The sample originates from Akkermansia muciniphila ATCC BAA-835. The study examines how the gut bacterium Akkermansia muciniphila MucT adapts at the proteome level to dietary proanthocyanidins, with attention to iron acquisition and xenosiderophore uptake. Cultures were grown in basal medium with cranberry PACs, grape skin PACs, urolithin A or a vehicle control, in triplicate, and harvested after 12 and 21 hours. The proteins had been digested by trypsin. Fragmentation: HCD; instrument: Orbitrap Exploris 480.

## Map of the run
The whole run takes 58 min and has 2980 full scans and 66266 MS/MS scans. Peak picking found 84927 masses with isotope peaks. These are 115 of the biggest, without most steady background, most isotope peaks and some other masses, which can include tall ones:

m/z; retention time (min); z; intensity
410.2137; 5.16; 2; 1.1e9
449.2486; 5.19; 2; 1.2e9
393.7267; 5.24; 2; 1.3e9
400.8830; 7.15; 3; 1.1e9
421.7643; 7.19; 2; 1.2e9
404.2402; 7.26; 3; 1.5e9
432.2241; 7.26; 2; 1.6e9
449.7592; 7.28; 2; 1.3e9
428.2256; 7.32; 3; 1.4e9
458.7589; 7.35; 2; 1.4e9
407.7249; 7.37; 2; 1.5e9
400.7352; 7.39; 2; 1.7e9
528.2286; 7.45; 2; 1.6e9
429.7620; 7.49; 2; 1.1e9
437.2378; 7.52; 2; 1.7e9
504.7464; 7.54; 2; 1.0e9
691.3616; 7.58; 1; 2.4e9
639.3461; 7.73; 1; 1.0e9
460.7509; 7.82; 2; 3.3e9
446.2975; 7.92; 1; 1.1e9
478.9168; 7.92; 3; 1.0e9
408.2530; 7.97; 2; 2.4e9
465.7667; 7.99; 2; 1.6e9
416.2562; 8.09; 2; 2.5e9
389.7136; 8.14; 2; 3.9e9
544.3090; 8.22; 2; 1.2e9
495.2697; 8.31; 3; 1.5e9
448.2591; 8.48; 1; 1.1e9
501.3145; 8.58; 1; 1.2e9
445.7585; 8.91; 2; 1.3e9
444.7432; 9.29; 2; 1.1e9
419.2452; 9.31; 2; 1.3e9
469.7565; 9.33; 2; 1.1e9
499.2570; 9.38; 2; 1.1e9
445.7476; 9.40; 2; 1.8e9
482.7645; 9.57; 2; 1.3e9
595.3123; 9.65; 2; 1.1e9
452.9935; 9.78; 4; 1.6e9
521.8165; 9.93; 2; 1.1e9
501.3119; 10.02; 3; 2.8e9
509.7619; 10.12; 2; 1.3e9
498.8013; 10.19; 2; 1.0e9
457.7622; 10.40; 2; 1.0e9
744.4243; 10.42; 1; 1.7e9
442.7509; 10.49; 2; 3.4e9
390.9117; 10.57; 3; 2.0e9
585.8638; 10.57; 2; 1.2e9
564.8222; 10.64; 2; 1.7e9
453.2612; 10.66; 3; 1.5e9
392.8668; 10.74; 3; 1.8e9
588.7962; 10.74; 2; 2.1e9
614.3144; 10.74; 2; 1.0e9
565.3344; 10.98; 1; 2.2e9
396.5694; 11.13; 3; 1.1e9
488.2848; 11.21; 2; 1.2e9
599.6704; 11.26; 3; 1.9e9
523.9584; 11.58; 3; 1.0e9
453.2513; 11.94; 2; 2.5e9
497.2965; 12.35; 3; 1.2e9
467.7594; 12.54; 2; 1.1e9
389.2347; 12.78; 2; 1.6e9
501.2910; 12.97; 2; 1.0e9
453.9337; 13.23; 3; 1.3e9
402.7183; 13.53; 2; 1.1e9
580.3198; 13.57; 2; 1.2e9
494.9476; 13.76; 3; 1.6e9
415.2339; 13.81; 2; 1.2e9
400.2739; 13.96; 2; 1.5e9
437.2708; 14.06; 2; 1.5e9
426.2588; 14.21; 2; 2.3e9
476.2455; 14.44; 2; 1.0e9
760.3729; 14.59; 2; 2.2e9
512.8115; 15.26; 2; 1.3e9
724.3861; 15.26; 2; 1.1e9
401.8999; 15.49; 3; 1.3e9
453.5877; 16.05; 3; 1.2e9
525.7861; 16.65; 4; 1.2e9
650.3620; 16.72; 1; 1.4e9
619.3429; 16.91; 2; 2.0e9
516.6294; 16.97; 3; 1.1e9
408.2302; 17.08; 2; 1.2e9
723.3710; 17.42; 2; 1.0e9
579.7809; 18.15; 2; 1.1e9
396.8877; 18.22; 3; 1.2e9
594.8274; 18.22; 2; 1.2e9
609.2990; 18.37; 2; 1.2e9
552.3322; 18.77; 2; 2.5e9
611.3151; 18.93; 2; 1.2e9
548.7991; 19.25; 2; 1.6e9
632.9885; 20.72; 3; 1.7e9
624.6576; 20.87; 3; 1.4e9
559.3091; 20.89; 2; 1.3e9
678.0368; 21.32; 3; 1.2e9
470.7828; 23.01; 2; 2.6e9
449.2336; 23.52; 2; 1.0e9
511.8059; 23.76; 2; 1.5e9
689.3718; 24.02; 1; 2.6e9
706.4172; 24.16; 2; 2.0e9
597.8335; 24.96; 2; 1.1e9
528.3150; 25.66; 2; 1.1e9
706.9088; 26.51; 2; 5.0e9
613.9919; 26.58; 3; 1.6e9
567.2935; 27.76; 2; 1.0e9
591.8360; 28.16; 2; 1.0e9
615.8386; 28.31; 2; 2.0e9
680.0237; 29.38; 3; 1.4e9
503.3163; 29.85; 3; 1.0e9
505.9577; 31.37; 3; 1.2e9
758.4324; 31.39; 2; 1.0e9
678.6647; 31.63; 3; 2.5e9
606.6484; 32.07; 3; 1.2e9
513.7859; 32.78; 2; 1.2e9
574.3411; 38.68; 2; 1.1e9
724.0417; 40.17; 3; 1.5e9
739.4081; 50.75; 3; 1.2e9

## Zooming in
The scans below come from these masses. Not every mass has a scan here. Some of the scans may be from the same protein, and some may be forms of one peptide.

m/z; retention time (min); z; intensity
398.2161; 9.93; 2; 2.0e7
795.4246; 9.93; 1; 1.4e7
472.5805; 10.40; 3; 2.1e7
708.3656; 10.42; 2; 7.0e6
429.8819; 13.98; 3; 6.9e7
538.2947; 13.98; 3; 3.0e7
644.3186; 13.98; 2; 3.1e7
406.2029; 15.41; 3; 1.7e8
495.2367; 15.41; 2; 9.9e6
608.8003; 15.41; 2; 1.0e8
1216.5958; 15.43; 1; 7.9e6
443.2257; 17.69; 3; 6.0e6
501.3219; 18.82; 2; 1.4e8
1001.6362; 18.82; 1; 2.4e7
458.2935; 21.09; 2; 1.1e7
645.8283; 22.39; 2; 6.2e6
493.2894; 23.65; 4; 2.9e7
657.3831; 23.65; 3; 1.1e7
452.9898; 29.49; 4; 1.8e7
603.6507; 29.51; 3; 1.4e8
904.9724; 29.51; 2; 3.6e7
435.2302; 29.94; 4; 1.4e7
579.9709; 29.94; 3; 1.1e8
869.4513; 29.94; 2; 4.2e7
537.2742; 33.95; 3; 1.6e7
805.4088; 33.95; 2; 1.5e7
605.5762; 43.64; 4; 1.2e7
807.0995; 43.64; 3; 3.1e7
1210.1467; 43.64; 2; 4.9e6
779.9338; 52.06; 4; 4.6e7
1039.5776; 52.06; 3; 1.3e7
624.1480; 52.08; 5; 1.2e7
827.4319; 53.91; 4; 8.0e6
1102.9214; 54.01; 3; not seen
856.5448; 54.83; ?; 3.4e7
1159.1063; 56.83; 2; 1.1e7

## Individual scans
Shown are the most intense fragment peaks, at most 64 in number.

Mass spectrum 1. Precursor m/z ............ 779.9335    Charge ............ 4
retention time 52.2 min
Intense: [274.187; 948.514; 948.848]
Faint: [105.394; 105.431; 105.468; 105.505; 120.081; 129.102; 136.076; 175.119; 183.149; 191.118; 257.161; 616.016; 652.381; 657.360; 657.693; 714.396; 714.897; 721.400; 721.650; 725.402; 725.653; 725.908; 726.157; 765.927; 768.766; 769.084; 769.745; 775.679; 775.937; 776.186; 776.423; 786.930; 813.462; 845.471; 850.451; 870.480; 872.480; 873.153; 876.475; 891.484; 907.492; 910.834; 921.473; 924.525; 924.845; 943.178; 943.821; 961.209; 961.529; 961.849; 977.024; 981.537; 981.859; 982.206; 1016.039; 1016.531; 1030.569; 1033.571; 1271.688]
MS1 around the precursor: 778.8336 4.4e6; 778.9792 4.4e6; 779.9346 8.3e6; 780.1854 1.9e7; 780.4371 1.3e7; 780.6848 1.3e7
Annotated peaks: y1 (175.12); y2 (274.19); y8 (850.45); y9 (921.47); y12++ (652.38); y16++ (845.47); y17+++ (616.02); y19++ (1030.57); y21+++ (768.77); y26++++ (725.40); b7 (813.46); b11 (1271.69); b12++ (714.40); b16++ (907.49); b17+++ (657.36); b24+++ (872.48); b26+++ (948.51); b27+++ (981.54); y2-NH3 (257.16); b17-NH3++ (977.02); b18-NH3++ (1033.57); a2 (191.12); precursor-NH3++++ (775.68); immonium F (120.08); immonium Y (136.08); b17+++ iso1 (657.69); b12++ iso1 (714.90); y26++++ iso1 (725.65); y26++++ iso2 (725.91); y26++++ iso3 (726.16); precursor-NH3++++ iso1 (775.94); precursor-NH3++++ iso2 (776.19); b26+++ iso1 (948.85)
First choice: AFPILRDLMVDRSALDRIIAAGGYIDVR (0.90)

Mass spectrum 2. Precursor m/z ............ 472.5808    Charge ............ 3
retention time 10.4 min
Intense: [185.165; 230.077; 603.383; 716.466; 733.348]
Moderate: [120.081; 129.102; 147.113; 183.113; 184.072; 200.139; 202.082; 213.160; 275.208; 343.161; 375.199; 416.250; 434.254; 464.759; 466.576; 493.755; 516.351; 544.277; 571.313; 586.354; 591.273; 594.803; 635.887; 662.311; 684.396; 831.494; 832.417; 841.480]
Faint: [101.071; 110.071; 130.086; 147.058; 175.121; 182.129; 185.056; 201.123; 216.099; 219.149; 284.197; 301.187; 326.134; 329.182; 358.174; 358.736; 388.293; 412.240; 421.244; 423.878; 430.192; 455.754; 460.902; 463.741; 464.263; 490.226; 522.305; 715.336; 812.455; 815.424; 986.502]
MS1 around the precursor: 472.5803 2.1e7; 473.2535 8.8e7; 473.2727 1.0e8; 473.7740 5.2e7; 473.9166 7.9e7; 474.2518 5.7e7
Annotated peaks: y1 (147.11); y3 (434.25); y4 (571.31); y5 (684.40); y6 (812.46); y7 (986.50); y7++ (493.76); y8++ (544.28); y9++ (594.80); b3 (329.18); y1-H2O (129.10); y1-NH3 (130.09); a1 (101.07); a2 (200.14); a3 (301.19); precursor-H2O+++ (466.58); immonium H (110.07)
First choice: QVTTC[Propionamide]QLHMRK (0.90)

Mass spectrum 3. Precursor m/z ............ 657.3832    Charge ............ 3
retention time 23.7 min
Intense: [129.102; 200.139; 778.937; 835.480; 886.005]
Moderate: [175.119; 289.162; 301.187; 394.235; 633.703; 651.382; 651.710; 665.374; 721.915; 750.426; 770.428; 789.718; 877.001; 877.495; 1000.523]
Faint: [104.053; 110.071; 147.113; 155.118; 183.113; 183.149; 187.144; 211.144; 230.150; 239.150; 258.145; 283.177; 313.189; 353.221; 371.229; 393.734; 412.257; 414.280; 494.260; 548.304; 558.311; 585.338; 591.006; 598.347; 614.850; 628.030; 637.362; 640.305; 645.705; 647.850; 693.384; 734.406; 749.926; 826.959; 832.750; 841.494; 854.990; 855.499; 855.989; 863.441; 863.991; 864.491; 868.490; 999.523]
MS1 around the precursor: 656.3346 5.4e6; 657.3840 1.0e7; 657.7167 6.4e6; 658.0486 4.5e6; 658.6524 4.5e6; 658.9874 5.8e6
Annotated peaks: y1 (175.12); y2 (289.16); y7++ (494.26); y8++ (558.31); y9++ (614.85); y10++ (665.37); y11++ (721.92); y12++ (778.94); y13++ (835.48); y14++ (886.01); y14+++ (591.01); y15+++ (633.70); b2 (200.14); b3 (301.19); b14++ (841.49); y12-NH3++ (770.43); y13-NH3++ (826.96); y14-H2O++ (877.00); y14-NH3++ (877.50); b2-NH3 (183.11); b3-H2O (283.18); precursor-H2O+++ (651.38); precursor-NH3+++ (651.71); int KT (230.15)
First choice: AKTLNLTLKVWRQENR (0.99)

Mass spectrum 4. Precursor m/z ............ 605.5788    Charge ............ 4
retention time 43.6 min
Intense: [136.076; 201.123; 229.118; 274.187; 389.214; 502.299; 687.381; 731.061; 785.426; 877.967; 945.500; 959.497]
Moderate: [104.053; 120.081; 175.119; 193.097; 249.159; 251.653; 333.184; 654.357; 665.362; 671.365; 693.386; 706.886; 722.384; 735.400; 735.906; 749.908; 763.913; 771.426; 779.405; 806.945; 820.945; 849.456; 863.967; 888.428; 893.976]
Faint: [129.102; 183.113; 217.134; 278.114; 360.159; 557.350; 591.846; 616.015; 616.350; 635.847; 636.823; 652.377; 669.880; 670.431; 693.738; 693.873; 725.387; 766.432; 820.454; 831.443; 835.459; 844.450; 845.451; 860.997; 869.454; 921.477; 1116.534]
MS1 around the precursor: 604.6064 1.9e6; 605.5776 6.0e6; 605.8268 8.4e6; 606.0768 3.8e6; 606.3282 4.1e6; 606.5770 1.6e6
Against scan 1, the neutral mass is about 697.42 Da lighter. Shared peaks include that scan's y1, y2, y9, y12++ and y17+++.
Annotated peaks: y1 (175.12); y2 (274.19); y3 (389.21); y4 (502.30); y4++ (251.65); y5 (665.36); y5++ (333.18); y6 (722.38); y7 (779.41); y9 (921.48); y12++ (652.38); y14++ (766.43); y17+++ (616.02); y18+++ (654.36); y19+++ (687.38); y20+++ (731.06); b2 (229.12); b3 (360.16); b8 (888.43); b10 (1116.53); b11++ (636.82); b13++ (749.91); b14++ (785.43); b15++ (820.95); b16++ (849.46); b17++ (877.97); b18++ (959.50); b17-NH3++ (869.45); a2 (201.12); int GGY (278.11); immonium M (104.05); immonium Y (136.08); y17+++ iso1 (616.35)
First choice: DLMVDRSALDRIIAAGGYIDVR (0.99)

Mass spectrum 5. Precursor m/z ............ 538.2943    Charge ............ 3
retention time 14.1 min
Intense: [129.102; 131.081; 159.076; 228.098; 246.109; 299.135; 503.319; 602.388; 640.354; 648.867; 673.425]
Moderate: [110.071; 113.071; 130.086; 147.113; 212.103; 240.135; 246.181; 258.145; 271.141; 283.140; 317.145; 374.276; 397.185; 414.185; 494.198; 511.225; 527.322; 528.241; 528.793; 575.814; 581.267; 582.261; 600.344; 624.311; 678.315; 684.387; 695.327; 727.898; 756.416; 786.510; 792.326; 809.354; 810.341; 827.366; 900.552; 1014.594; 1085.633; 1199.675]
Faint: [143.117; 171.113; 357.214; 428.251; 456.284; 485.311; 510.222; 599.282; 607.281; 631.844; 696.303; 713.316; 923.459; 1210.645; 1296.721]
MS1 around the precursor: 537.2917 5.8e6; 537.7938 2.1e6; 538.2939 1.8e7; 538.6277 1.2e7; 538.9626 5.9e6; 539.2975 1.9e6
Annotated peaks: y1 (147.11); y2 (246.18); y3 (374.28); y4 (503.32); y5 (602.39); y6 (673.43); y7 (786.51); y8 (900.55); y9 (1014.59); y10 (1085.63); y11 (1199.68); y11++ (600.34); y12 (1296.72); y12++ (648.87); y13++ (684.39); y14++ (727.90); y15++ (756.42); b2 (159.08); b3 (246.11); b4 (317.15); b6 (528.24); b7 (599.28); b8 (713.32); b9 (827.37); y1-H2O (129.10); y1-NH3 (130.09); y4-H2O (485.31); y12-NH3++ (640.35); b3-H2O (228.10); b4-H2O (299.14); b7-H2O (581.27); b9-H2O (809.35); b9-NH3 (810.34); a2 (131.08); int AV-CO (143.12); int AV (171.11); int PN (212.10); int EK-H2O (240.14); int EK (258.15); int APN (283.14); int VEK (357.21); int PNAN (397.19); int AVEK (428.25); int VEKV (456.28); int PNANN (511.23); int PNANNI (624.31)
First choice: TGSAPNANNIAVEKVK (0.99)

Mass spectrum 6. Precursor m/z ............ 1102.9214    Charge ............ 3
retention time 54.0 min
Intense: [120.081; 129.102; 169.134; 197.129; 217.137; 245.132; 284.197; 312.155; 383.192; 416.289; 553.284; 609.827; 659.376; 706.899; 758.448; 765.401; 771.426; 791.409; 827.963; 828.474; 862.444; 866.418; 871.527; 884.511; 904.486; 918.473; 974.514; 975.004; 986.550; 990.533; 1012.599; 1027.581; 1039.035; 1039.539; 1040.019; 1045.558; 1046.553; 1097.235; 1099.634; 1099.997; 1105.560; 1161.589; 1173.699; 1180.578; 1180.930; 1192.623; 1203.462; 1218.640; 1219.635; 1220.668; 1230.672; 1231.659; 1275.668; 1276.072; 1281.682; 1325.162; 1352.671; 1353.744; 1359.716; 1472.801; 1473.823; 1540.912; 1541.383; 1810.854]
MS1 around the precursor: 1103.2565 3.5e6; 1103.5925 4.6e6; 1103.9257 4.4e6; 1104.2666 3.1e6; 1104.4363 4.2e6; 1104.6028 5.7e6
Annotated peaks: y4 (416.29); y6 (659.38); y7 (758.45); y8 (871.53); y9 (986.55); y10 (1099.63); y11 (1230.67); y12 (1359.72); y13 (1472.80); b7 (791.41); b8 (862.44); b9 (990.53); b10 (1105.56); b10++ (553.28); b11 (1218.64); b11++ (609.83); b14++ (765.40); b18++ (974.51); b19++ (1039.04); y1-H2O (129.10); precursor-NH3+++ (1097.24); int PVD (312.16); int PVDA (383.19); immonium F (120.08); b19++ iso1 (1039.54); b11 iso1 (1219.64)
First choice: GRIETYAAKDIPVDASFLEMLDIVNEGLVK (0.99)

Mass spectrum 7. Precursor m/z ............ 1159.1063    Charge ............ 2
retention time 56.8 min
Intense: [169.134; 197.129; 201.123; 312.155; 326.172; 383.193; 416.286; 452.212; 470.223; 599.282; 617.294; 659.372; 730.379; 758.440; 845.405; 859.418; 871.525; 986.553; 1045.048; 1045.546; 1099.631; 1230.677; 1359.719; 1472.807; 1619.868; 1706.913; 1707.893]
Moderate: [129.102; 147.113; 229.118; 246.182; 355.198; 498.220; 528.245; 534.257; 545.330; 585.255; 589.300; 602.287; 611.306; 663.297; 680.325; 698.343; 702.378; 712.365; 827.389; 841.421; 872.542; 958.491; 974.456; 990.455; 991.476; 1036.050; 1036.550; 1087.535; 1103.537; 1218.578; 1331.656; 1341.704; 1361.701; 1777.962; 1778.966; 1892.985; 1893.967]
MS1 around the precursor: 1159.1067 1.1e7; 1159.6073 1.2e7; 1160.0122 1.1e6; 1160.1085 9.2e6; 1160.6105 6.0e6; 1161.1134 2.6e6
Against scan 6, this peptide measures about 989.54 Da lighter. The peaks in common include that scan's y6, y7, y8, y9, y10, y11, y12 and y13.
Annotated peaks: y1 (147.11); y2 (246.18); y4 (416.29); y5 (545.33); y6 (659.37); y7 (758.44); y8 (871.53); y9 (986.55); y10 (1099.63); y11 (1230.68); y12 (1359.72); y13 (1472.81); y14 (1619.87); y15 (1706.91); y16 (1777.96); y17 (1892.99); y19++ (1045.05); b2 (229.12); b3 (326.17); b6 (611.31); b7 (698.34); b8 (845.41); b9 (958.49); b10 (1087.54); b11 (1218.58); b12 (1331.66); y1-H2O (129.10); y12-H2O (1341.70); y19-H2O++ (1036.05); b7-H2O (680.33); b8-H2O (827.39); a2 (201.12); int PV-CO (169.13); int PV (197.13); int PVD (312.16); int PVDA (383.19); int PVDAS (470.22); int PVDASF (617.29); y19-H2O++ iso1 (1036.55); y19++ iso1 (1045.55); y16 iso1 (1778.97)
First choice: DIPVDASFLEMLDIVNEGLVK (0.99)

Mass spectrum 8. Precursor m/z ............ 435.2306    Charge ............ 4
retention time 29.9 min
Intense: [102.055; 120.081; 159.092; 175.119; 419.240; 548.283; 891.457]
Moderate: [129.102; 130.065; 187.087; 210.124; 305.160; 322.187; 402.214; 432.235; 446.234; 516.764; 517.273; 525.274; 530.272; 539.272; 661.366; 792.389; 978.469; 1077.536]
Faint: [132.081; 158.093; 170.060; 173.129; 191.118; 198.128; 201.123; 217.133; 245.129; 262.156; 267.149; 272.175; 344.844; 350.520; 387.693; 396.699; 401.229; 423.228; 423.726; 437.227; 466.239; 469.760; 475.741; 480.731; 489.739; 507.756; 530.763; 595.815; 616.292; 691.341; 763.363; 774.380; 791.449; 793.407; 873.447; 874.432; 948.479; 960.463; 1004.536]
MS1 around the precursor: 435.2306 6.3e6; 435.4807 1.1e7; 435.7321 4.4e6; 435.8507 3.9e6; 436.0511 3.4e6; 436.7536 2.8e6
Annotated peaks: y1 (175.12); y2 (322.19); y3 (419.24); y3++ (210.12); y4 (548.28); y5 (661.37); b6 (691.34); b7 (792.39); b7++ (396.70); b8 (891.46); b8++ (446.23); b9 (1077.54); b9++ (539.27); b10++ (595.82); y1-NH3 (158.09); y2-NH3 (305.16); y3-H2O (401.23); y3-NH3 (402.21); y4-H2O (530.27); b7-H2O (774.38); b7-H2O++ (387.69); b8-H2O (873.45); b8-NH3 (874.43); b8-H2O++ (437.23); b9-NH3++ (530.76); int TV-CO (173.13); int TV (201.12); int PF-CO (217.13); int PF (245.13); immonium E (102.06); immonium F (120.08); immonium W (159.09)
First choice: KFKDGDTVWIEPFR (0.99)

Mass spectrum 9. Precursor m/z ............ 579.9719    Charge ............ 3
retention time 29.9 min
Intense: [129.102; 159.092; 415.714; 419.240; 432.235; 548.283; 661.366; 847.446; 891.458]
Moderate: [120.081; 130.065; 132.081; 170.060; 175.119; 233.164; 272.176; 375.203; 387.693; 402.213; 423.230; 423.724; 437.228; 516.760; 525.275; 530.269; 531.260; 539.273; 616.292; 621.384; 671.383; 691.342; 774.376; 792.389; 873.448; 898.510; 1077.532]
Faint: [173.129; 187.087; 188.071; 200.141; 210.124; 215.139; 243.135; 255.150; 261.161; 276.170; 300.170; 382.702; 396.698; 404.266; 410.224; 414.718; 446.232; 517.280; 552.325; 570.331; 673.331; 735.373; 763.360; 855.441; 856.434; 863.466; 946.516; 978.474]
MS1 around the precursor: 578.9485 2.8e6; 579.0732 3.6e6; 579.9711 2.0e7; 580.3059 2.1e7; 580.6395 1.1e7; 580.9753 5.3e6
Same neutral mass as scan 8, in a different charge state and at about the same time. The peaks in common include scan 8's b8++, b9, b9++, y1, y3, y3++, y4 and y5.
Annotated peaks: y1 (175.12); y3 (419.24); y3++ (210.12); y4 (548.28); y5 (661.37); y6 (847.45); y7 (946.52); b2 (276.17); b3 (404.27); b6 (691.34); b7 (792.39); b7++ (396.70); b8 (891.46); b8++ (446.23); b9 (1077.53); b9++ (539.27); y3-NH3 (402.21); y4-H2O (530.27); y4-NH3 (531.26); y6-NH3++ (415.71); b6-H2O (673.33); b7-H2O (774.38); b7-H2O++ (387.69); b8-H2O (873.45); b8-H2O++ (437.23); a8 (863.47); int IE-CO (215.14); int IE (243.14); int WI-CO (272.18); int WI (300.17); immonium F (120.08); immonium W (159.09)
First choice: KFKDGDTVWIEPFR (0.99)

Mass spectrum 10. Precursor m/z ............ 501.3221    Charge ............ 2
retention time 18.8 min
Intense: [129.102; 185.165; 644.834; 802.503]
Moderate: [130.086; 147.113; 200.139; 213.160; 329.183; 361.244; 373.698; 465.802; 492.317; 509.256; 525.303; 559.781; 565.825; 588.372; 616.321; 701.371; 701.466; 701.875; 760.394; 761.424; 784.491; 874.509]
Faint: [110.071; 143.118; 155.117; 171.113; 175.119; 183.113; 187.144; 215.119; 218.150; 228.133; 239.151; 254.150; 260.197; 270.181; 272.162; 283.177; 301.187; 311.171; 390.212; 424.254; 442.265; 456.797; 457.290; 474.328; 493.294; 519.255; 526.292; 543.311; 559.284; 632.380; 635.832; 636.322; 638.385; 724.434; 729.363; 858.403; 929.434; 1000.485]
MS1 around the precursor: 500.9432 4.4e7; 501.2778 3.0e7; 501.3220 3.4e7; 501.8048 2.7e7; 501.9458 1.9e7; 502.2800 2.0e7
Annotated peaks: y1 (147.11); y2 (260.20); y3 (361.24); y4 (474.33); y5 (588.37); y7 (802.50); y8++ (465.80); b2 (200.14); b3 (301.19); y1-H2O (129.10); y1-NH3 (130.09); y7-H2O (784.49); y8-H2O++ (456.80); y8-NH3++ (457.29); b2-NH3 (183.11); b3-H2O (283.18); b7-H2O (724.43); precursor-H2O++ (492.32); int TLN-H2O (311.17); int TLN (329.18); int TLNL (442.27)
First choice: AKTLNLTLK (0.99)

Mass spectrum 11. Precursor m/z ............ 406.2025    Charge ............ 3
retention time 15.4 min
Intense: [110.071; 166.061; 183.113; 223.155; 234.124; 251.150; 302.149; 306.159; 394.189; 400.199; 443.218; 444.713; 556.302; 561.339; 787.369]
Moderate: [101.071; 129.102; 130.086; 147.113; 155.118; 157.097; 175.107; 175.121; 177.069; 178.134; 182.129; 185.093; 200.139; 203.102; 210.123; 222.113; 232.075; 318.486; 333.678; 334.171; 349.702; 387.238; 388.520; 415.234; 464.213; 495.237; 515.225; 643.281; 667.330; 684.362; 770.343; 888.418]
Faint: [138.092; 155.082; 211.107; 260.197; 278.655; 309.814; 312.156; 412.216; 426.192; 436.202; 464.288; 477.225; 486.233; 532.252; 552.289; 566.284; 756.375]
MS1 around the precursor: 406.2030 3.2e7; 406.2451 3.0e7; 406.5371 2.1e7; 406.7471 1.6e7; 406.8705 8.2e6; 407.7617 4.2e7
Relative to scan 2, this peptide measures about 199.13 Da lighter. Shifted by that mass, divided by the ion's charge: scan 2's y7 to 787.37 (y6 here), y7++ to 394.19 (y6++ here), y8++ to 444.71 (y7++ here), y9++ to 495.24 (y8++ here).
Annotated peaks: y1 (175.12); y2 (306.16); y3 (443.22); y3++ (222.11); y4 (556.30); y4++ (278.66); y5 (684.36); y6 (787.37); y6++ (394.19); y7 (888.42); y7++ (444.71); y8++ (495.24); y3-NH3 (426.19); y5-NH3 (667.33); y5-NH3++ (334.17); y6-NH3 (770.34); y7-NH3++ (436.20); y8-H2O++ (486.23); b2-H2O (210.12); b2-NH3 (211.11); b3-NH3 (312.16); b4-H2O (412.22); b5-H2O (515.23); b6-H2O (643.28); b7-H2O (756.38); a1 (101.07); a2 (200.14); precursor-H2O+++ (400.20); int TT-CO (175.11); int TT-H2O (185.09); int TT (203.10); int LH-CO (223.16); int CQ (232.08); int LH (251.15); immonium H (110.07)
First choice: QVTTCQLHMR (0.99)

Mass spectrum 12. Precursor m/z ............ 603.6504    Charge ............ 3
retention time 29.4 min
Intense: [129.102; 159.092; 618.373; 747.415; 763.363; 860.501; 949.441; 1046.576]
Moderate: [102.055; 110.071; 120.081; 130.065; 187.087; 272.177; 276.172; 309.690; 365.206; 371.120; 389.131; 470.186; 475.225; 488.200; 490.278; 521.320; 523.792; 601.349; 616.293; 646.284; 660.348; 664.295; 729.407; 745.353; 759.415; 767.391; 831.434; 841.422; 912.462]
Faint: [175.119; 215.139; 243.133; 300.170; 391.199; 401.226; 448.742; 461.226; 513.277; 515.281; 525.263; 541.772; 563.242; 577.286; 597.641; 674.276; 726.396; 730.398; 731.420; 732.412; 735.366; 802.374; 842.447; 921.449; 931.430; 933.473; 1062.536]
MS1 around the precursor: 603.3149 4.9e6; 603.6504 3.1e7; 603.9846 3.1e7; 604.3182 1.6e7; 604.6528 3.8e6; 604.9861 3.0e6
Annotated peaks: y4 (521.32); y5 (618.37); y5++ (309.69); y6 (747.42); y7 (860.50); y8 (1046.58); y8++ (523.79); y13++ (767.39); y14++ (831.43); b2 (276.17); b3 (391.20); b5 (563.24); b6 (664.30); b7 (763.36); b8 (949.44); b8++ (475.23); b9 (1062.54); y1-H2O (129.10); y5-NH3 (601.35); y6-H2O (729.41); y6-H2O++ (365.21); y8-NH3++ (515.28); b6-H2O (646.28); b7-H2O (745.35); b8-H2O (931.43); a7 (735.37); a8 (921.45); precursor-H2O+++ (597.64); int IE-CO (215.14); int IE (243.13); int WI-CO (272.18); int WI (300.17); int DGDT (389.13); immonium E (102.06); immonium F (120.08); immonium W (159.09)
First choice: FKDGDTVWIEPFRAK (0.99)

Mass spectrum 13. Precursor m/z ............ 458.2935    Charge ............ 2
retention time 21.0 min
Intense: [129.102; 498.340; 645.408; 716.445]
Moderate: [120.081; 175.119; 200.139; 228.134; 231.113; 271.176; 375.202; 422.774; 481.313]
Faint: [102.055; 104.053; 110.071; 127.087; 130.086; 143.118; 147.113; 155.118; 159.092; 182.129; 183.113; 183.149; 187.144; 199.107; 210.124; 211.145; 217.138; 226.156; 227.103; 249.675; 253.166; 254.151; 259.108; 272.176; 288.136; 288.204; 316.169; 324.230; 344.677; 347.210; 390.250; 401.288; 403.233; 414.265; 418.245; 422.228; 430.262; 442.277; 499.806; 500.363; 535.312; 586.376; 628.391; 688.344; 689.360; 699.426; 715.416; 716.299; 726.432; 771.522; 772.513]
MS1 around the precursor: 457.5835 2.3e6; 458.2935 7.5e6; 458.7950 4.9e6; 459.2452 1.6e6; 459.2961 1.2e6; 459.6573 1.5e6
Annotated peaks: y1 (175.12); y2 (288.20); y3 (401.29); y4 (498.34); y4++ (249.68); y5 (645.41); y6 (716.45); y7++ (422.77); b2 (200.14); b3 (271.18); b4 (418.25); y4-NH3 (481.31); y7-NH3++ (414.27); b2-H2O (182.13); b2-NH3 (183.11); b3-H2O (253.17); b3-NH3 (254.15); a4 (390.25); int PI-CO (183.15); int PI (211.15); int PIL (324.23); int KAF (347.21); immonium F (120.08)
First choice: AKAFPILR (0.99)

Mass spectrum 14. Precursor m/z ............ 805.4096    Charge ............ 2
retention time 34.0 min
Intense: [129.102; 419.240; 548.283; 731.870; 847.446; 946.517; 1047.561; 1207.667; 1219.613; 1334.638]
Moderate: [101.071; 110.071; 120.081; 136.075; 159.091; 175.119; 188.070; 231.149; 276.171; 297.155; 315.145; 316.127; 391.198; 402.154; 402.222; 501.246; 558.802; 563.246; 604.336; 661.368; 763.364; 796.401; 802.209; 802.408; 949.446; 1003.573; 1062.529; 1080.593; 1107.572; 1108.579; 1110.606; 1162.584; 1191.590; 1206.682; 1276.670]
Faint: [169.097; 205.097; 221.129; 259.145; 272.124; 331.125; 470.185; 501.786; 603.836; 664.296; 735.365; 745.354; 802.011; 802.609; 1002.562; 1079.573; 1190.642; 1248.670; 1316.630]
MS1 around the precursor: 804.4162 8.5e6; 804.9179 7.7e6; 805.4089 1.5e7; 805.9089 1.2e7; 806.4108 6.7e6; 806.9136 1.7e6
Compared with scan 8, the neutral mass is about 128.09 Da lighter. Recurring here: that scan's y1, y3, y4 and y5. Shifted by that mass: scan 8's b6 to 563.25 (b5 here), b7 to 664.30 (b6 here), b8 to 763.36 (b7 here), b9 to 949.45 (b8 here).
Annotated peaks: y1 (175.12); y3 (419.24); y4 (548.28); y5 (661.37); y6 (847.45); y7 (946.52); y8 (1047.56); y9 (1162.58); y10 (1219.61); y11 (1334.64); y12++ (731.87); b2 (276.17); b3 (391.20); b5 (563.25); b6 (664.30); b7 (763.36); b8 (949.45); b9 (1062.53); y11-H2O (1316.63); b2-NH3 (259.15); b7-H2O (745.35); a7 (735.37); precursor-H2O++ (796.40); immonium F (120.08); immonium W (159.09)
First choice: FKDGDTVWIEPFR (0.99)

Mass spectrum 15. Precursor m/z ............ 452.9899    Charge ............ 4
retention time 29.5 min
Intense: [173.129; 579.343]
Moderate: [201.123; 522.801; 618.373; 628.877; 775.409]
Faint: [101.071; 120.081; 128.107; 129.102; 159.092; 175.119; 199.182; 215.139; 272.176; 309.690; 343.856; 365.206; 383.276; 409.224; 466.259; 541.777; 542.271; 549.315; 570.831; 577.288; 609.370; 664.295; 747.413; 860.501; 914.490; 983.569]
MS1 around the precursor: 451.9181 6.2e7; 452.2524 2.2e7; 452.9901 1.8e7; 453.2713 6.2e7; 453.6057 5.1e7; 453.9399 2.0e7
The same neutral mass as scan 12, in a different charge state and at about the same time. Shared peaks include scan 12's b6, y5, y5++, y6 and y7.
Annotated peaks: y5 (618.37); y5++ (309.69); y6 (747.41); y7 (860.50); b6 (664.30); y1-H2O (129.10); y2-NH3 (201.12); y6-H2O++ (365.21); immonium F (120.08); immonium W (159.09)
First choice: FKDGDTVWIEPFRAK (0.90)

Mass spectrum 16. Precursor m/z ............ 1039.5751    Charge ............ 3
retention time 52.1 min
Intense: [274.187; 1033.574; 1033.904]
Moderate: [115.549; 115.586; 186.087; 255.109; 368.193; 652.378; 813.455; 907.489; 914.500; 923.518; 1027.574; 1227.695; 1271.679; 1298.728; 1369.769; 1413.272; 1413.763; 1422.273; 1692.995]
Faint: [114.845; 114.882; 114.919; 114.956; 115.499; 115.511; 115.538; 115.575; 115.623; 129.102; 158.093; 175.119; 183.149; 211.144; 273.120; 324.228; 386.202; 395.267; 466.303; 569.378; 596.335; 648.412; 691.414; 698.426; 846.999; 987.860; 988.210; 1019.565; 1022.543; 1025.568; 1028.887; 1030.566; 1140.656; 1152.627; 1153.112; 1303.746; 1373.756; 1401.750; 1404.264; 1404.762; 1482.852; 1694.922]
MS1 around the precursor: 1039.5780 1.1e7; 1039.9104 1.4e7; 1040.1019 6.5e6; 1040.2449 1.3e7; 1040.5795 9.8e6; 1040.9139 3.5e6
The same neutral mass as scan 1, in a different charge state and at about the same time. Recurring here: scan 1's b7, b11, b16++, y1, y2, y12++ and y19++.
Annotated peaks: y1 (175.12); y2 (274.19); y12 (1303.75); y12++ (652.38); y17++ (923.52); y19++ (1030.57); y21++ (1152.63); b7 (813.46); b11 (1271.68); b16++ (907.49); b26++ (1422.27); y1-NH3 (158.09); y13-NH3 (1401.75); b26-H2O++ (1413.27); b26-NH3++ (1413.76); precursor-H2O+++ (1033.57); precursor-NH3+++ (1033.90); int PI-CO (183.15); int AGG (186.09); int PI (211.14); int PIL (324.23)
First choice: AFPILRDLMVDRSALDRIIAAGGYIDVR (0.90)

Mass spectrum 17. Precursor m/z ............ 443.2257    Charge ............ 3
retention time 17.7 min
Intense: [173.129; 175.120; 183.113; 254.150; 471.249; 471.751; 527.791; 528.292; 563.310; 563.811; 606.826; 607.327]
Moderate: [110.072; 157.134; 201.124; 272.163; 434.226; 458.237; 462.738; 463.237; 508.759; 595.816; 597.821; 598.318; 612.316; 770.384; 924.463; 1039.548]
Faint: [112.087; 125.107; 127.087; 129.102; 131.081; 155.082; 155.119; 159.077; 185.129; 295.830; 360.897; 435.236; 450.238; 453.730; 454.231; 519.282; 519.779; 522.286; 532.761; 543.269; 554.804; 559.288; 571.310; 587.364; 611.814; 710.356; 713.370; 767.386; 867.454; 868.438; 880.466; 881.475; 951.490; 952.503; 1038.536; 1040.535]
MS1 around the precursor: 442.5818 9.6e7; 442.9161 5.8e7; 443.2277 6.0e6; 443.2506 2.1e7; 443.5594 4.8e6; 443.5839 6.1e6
Annotated peaks: y4 (571.31); y7++ (458.24); y8++ (508.76); y9++ (559.29); y1-H2O (129.10); a2 (183.11); immonium H (110.07); immonium R-NH3 (112.09)
First choice: [Gln->pyro-Glu]-QVTTCQLHMRK (0.90)

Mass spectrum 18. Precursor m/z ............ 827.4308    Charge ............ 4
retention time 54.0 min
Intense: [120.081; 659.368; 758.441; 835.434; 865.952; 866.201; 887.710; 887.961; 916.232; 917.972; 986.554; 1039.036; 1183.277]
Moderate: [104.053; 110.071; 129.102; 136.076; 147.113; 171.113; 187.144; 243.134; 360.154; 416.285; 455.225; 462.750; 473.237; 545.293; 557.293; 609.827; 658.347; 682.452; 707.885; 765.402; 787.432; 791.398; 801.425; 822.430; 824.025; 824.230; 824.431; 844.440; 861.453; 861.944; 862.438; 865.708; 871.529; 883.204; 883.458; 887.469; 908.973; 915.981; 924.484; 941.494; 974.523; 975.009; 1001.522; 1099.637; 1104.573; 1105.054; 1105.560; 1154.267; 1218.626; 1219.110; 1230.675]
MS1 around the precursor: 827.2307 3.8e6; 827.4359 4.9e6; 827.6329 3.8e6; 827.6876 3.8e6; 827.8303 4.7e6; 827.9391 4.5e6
The same neutral mass as scan 6, in a different charge state and at about the same time. Shared peaks include that scan's b19++, y4, y6, y7, y8, y9, y10 and y11.
Annotated peaks: y1 (147.11); y4 (416.29); y6 (659.37); y7 (758.44); y8 (871.53); y9 (986.55); y10 (1099.64); y11 (1230.68); b5 (557.29); b7 (791.40); b8 (862.44); b10 (1105.56); b11 (1218.63); b11++ (609.83); b12++ (658.35); b13++ (707.89); b14++ (765.40); b16++ (844.44); b17++ (917.97); b18++ (974.52); b19++ (1039.04); b20++ (1104.57); b24+++ (883.46); y1-H2O (129.10); y14-H2O++ (801.43); b16-H2O++ (835.43); b17-H2O++ (908.97); int GL (171.11); int IE (243.13); immonium M (104.05); immonium F (120.08); immonium Y (136.08)
First choice: GRIETYAAKDIPVDASFLEMLDIVNEGLVK (0.90)

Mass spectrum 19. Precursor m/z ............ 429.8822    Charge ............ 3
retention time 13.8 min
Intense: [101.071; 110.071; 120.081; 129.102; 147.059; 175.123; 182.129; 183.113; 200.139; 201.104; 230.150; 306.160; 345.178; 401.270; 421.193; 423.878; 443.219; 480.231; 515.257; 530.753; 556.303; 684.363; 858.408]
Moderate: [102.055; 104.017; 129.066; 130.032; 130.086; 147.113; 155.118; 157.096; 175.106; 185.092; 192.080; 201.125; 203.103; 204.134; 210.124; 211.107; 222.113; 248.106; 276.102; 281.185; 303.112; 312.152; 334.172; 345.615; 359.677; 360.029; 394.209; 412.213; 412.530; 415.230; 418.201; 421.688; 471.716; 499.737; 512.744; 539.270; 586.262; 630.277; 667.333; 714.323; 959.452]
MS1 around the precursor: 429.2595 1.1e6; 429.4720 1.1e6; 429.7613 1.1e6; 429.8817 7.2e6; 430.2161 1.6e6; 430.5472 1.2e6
Compared with scan 11, this peptide measures about 71.04 Da heavier. Shared peaks include scan 11's y2, y3, y3++, y4 and y5. Shifted by that mass, divided by the ion's charge: scan 11's y6 to 858.41, y7 to 959.45, y7++ to 480.23, y8++ to 530.75.
Annotated peaks: y2 (306.16); y3 (443.22); y3++ (222.11); y4 (556.30); y5 (684.36); y6 (858.41); y7 (959.45); y7++ (480.23); y8++ (530.75); y5-NH3 (667.33); y5-NH3++ (334.17); y6-NH3++ (421.19); y7-NH3++ (471.72); b2-H2O (210.12); b2-NH3 (211.11); b3-NH3 (312.15); b5-H2O (586.26); b6-H2O (714.32); a1 (101.07); a2 (200.14); precursor-H2O+++ (423.88); int VT-H2O (183.11); int TT-H2O (185.09); int VT (201.13); int TT (203.10); int TC[Propionamide]-CO (248.11); int TC[Propionamide] (276.10); int C[Propionamide]Q (303.11); immonium H (110.07)
First choice: QVTTC[Propionamide]QLHMR (0.90)

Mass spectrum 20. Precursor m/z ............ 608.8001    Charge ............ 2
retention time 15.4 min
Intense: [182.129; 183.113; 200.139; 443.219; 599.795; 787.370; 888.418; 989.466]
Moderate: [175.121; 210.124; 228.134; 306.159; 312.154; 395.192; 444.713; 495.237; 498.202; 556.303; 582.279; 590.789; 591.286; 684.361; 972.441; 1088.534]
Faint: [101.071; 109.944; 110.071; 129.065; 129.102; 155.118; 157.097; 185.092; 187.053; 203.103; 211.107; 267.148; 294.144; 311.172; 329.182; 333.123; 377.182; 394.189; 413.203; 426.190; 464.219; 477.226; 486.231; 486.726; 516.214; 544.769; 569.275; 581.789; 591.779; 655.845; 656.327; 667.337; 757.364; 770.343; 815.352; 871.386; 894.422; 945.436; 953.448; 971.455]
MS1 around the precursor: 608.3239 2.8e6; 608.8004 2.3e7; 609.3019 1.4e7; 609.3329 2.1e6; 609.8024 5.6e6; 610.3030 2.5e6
Same neutral mass as scan 11, at another charge and at about the same time. Recurring here: scan 11's y3, y4, y5, y6, y6++, y7, y7++ and y8++.
Annotated peaks: y1 (175.12); y2 (306.16); y3 (443.22); y4 (556.30); y5 (684.36); y6 (787.37); y6++ (394.19); y7 (888.42); y7++ (444.71); y8 (989.47); y8++ (495.24); y9 (1088.53); y9++ (544.77); b2 (228.13); b3 (329.18); y3-NH3 (426.19); y5-NH3 (667.34); y6-NH3 (770.34); y7-NH3 (871.39); y8-H2O (971.46); y8-NH3 (972.44); y8-H2O++ (486.23); y8-NH3++ (486.73); b2-H2O (210.12); b2-NH3 (211.11); b3-H2O (311.17); b3-NH3 (312.15); b4-NH3 (413.20); b5-NH3 (516.21); b8-NH3 (894.42); a1 (101.07); a2 (200.14); precursor-H2O++ (599.80); int TT-H2O (185.09); int TT (203.10); int TCQ (333.12); immonium H (110.07)
First choice: QVTTCQLHMR (0.99)

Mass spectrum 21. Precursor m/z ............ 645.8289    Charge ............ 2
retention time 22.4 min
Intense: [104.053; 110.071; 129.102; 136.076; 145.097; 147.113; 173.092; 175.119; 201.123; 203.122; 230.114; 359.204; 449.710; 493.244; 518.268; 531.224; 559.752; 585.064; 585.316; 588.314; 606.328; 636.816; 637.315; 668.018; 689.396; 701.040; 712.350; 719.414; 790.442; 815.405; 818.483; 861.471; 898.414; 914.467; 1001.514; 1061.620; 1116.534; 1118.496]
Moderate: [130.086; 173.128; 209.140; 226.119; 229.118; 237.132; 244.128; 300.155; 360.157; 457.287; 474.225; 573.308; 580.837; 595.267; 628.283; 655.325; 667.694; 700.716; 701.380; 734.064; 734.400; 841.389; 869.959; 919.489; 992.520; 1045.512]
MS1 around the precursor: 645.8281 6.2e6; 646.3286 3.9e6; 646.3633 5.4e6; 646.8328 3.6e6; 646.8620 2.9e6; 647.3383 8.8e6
Relative to scan 4, the neutral mass is about 1128.64 Da lighter. Shared peaks include scan 4's b2, b3, b10 and y1.
Annotated peaks: y1 (175.12); y6++ (359.20); y10++ (588.31); b2 (229.12); b3 (360.16); b9 (1001.51); b10 (1116.53); y7-NH3 (815.41); y8-NH3 (914.47); y9-NH3 (1045.51); b6-H2O (712.35); a2 (201.12); precursor-H2O++ (636.82); precursor-NH3++ (637.32); int ALD (300.16); immonium M (104.05)
First choice: DLMVDRSALDR (0.85)
Likely co-fragmented peptide: MVDKVILGTGMK/2 at m/z 646.37, with y1 (147.11); y5 (493.24); b5 (573.31); y6 (606.33); y7 (719.41); y8 (818.48)

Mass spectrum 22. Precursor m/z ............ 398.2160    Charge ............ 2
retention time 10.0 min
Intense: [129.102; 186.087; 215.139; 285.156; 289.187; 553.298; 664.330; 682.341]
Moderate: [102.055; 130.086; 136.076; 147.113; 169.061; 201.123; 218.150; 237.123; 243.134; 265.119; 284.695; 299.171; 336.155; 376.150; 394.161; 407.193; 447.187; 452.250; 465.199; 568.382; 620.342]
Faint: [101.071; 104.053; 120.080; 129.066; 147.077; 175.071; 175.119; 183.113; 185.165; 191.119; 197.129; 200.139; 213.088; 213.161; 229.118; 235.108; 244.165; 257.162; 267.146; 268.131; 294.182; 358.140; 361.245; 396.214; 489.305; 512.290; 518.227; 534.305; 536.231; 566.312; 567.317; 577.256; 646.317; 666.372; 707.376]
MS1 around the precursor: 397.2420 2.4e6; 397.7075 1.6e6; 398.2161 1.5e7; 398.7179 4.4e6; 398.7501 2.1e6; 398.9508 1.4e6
Annotated peaks: y1 (147.11); y2 (218.15); y3 (289.19); y4 (452.25); y5 (553.30); y6 (682.34); b2 (243.13); y1-H2O (129.10); y1-NH3 (130.09); y2-H2O (200.14); y2-NH3 (201.12); y6-H2O (664.33); a2 (215.14); int YA (235.11); int TY-CO (237.12); int TY (265.12); int TYA (336.16); int ETY-H2O (376.15); int ETY (394.16); int TYAA (407.19); int ETYA (465.20); immonium E (102.06); immonium Y (136.08)
First choice: IETYAAK (0.99)

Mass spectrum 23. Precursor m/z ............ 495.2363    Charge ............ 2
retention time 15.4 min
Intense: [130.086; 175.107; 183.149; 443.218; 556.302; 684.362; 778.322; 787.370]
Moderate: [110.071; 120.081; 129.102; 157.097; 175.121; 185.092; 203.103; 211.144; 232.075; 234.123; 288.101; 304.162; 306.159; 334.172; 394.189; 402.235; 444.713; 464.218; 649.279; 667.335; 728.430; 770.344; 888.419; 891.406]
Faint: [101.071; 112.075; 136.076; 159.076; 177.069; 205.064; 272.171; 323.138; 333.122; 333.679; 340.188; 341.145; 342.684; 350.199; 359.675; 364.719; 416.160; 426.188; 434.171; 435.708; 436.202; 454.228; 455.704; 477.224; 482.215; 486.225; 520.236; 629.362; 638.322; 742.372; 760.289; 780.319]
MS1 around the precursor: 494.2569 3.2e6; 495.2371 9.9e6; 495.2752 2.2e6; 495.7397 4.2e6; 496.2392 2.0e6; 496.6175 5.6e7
Against scan 20, this peptide measures about 227.13 Da lighter. The two peak together, so the shorter may have broken off the longer in the ion source. Recurring here: that scan's y2, y3, y4, y5, y6, y6++, y7 and y7++.
Annotated peaks: y1 (175.12); y2 (306.16); y3 (443.22); y4 (556.30); y5 (684.36); y5++ (342.68); y6 (787.37); y6++ (394.19); y7 (888.42); y7++ (444.71); b2 (203.10); b4 (434.17); y3-NH3 (426.19); y5-NH3 (667.34); y5-NH3++ (334.17); y6-NH3 (770.34); y7-H2O++ (435.71); y7-NH3++ (436.20); b2-H2O (185.09); b3-H2O (288.10); b4-H2O (416.16); a2 (175.11); int TC-CO (177.07); int TC (205.06); int CQ (232.08); int TCQ (333.12); int CQLH (482.22); immonium Q (101.07); immonium H (110.07)
First choice: TTCQLHMR (0.99)

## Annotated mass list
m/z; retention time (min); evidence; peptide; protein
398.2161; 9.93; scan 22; IETYAAK; 4Fe-4S ferredoxin iron-sulfur binding domain protein (B2UQS8)
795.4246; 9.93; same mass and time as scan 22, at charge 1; IETYAAK; 4Fe-4S ferredoxin iron-sulfur binding domain protein (B2UQS8)
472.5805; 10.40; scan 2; QVTTC[Propionamide]QLHMRK; 4Fe-4S ferredoxin iron-sulfur binding domain protein (B2UQS8)
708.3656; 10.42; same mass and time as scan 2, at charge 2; QVTTC[Propionamide]QLHMRK; 4Fe-4S ferredoxin iron-sulfur binding domain protein (B2UQS8)
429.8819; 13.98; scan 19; QVTTC[Propionamide]QLHMR; 4Fe-4S ferredoxin iron-sulfur binding domain protein (B2UQS8)
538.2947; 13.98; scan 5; TGSAPNANNIAVEKVK; 4Fe-4S ferredoxin iron-sulfur binding domain protein (B2UQS8)
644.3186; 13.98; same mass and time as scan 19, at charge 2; QVTTC[Propionamide]QLHMR; 4Fe-4S ferredoxin iron-sulfur binding domain protein (B2UQS8)
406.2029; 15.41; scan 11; QVTTCQLHMR; 4Fe-4S ferredoxin iron-sulfur binding domain protein (B2UQS8)
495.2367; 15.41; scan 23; TTCQLHMR; 4Fe-4S ferredoxin iron-sulfur binding domain protein (B2UQS8)
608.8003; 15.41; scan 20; QVTTCQLHMR; 4Fe-4S ferredoxin iron-sulfur binding domain protein (B2UQS8)
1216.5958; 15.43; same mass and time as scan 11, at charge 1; QVTTCQLHMR; 4Fe-4S ferredoxin iron-sulfur binding domain protein (B2UQS8)
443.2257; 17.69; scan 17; [Gln->pyro-Glu]-QVTTCQLHMRK; 4Fe-4S ferredoxin iron-sulfur binding domain protein (B2UQS8)
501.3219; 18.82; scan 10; AKTLNLTLK; 4Fe-4S ferredoxin iron-sulfur binding domain protein (B2UQS8)
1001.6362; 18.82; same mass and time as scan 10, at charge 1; AKTLNLTLK; 4Fe-4S ferredoxin iron-sulfur binding domain protein (B2UQS8)
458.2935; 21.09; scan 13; AKAFPILR; 4Fe-4S ferredoxin iron-sulfur binding domain protein (B2UQS8)
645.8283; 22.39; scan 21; DLMVDRSALDR; 4Fe-4S ferredoxin iron-sulfur binding domain protein (B2UQS8)
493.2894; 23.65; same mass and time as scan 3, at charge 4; AKTLNLTLKVWRQENR; 4Fe-4S ferredoxin iron-sulfur binding domain protein (B2UQS8)
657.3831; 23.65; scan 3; AKTLNLTLKVWRQENR; 4Fe-4S ferredoxin iron-sulfur binding domain protein (B2UQS8)
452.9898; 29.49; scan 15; FKDGDTVWIEPFRAK; 4Fe-4S ferredoxin iron-sulfur binding domain protein (B2UQS8)
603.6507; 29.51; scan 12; FKDGDTVWIEPFRAK; 4Fe-4S ferredoxin iron-sulfur binding domain protein (B2UQS8)
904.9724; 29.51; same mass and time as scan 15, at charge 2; FKDGDTVWIEPFRAK; 4Fe-4S ferredoxin iron-sulfur binding domain protein (B2UQS8)
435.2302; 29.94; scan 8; KFKDGDTVWIEPFR; 4Fe-4S ferredoxin iron-sulfur binding domain protein (B2UQS8)
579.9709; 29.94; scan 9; KFKDGDTVWIEPFR; 4Fe-4S ferredoxin iron-sulfur binding domain protein (B2UQS8)
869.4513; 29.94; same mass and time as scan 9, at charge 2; KFKDGDTVWIEPFR; 4Fe-4S ferredoxin iron-sulfur binding domain protein (B2UQS8)
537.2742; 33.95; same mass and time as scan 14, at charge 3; FKDGDTVWIEPFR; 4Fe-4S ferredoxin iron-sulfur binding domain protein (B2UQS8)
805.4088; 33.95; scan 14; FKDGDTVWIEPFR; 4Fe-4S ferredoxin iron-sulfur binding domain protein (B2UQS8)
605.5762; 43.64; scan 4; DLMVDRSALDRIIAAGGYIDVR; 4Fe-4S ferredoxin iron-sulfur binding domain protein (B2UQS8)
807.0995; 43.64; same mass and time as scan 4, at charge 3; DLMVDRSALDRIIAAGGYIDVR; 4Fe-4S ferredoxin iron-sulfur binding domain protein (B2UQS8)
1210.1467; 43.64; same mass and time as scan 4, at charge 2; DLMVDRSALDRIIAAGGYIDVR; 4Fe-4S ferredoxin iron-sulfur binding domain protein (B2UQS8)
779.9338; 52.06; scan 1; AFPILRDLMVDRSALDRIIAAGGYIDVR; 4Fe-4S ferredoxin iron-sulfur binding domain protein (B2UQS8)
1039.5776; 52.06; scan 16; AFPILRDLMVDRSALDRIIAAGGYIDVR; 4Fe-4S ferredoxin iron-sulfur binding domain protein (B2UQS8)
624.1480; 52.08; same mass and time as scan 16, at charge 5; AFPILRDLMVDRSALDRIIAAGGYIDVR; 4Fe-4S ferredoxin iron-sulfur binding domain protein (B2UQS8)
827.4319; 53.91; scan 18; GRIETYAAKDIPVDASFLEMLDIVNEGLVK; 4Fe-4S ferredoxin iron-sulfur binding domain protein (B2UQS8)
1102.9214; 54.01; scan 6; GRIETYAAKDIPVDASFLEMLDIVNEGLVK; 4Fe-4S ferredoxin iron-sulfur binding domain protein (B2UQS8)
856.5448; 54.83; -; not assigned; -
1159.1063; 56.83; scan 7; DIPVDASFLEMLDIVNEGLVK; 4Fe-4S ferredoxin iron-sulfur binding domain protein (B2UQS8)

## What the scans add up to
- Scans 1, 2, 3, 4, 5, 6, 7, 8, 9, 10, 11, 12, 13, 14, 15, 16, 17, 18, 19, 20, 21, 22 and 23: 16 peptides of 4Fe-4S ferredoxin iron-sulfur binding domain protein (Amuc_0984, B2UQS8). These scans cover residues 2-17, 21-50 and 84-153 of its 255 residues.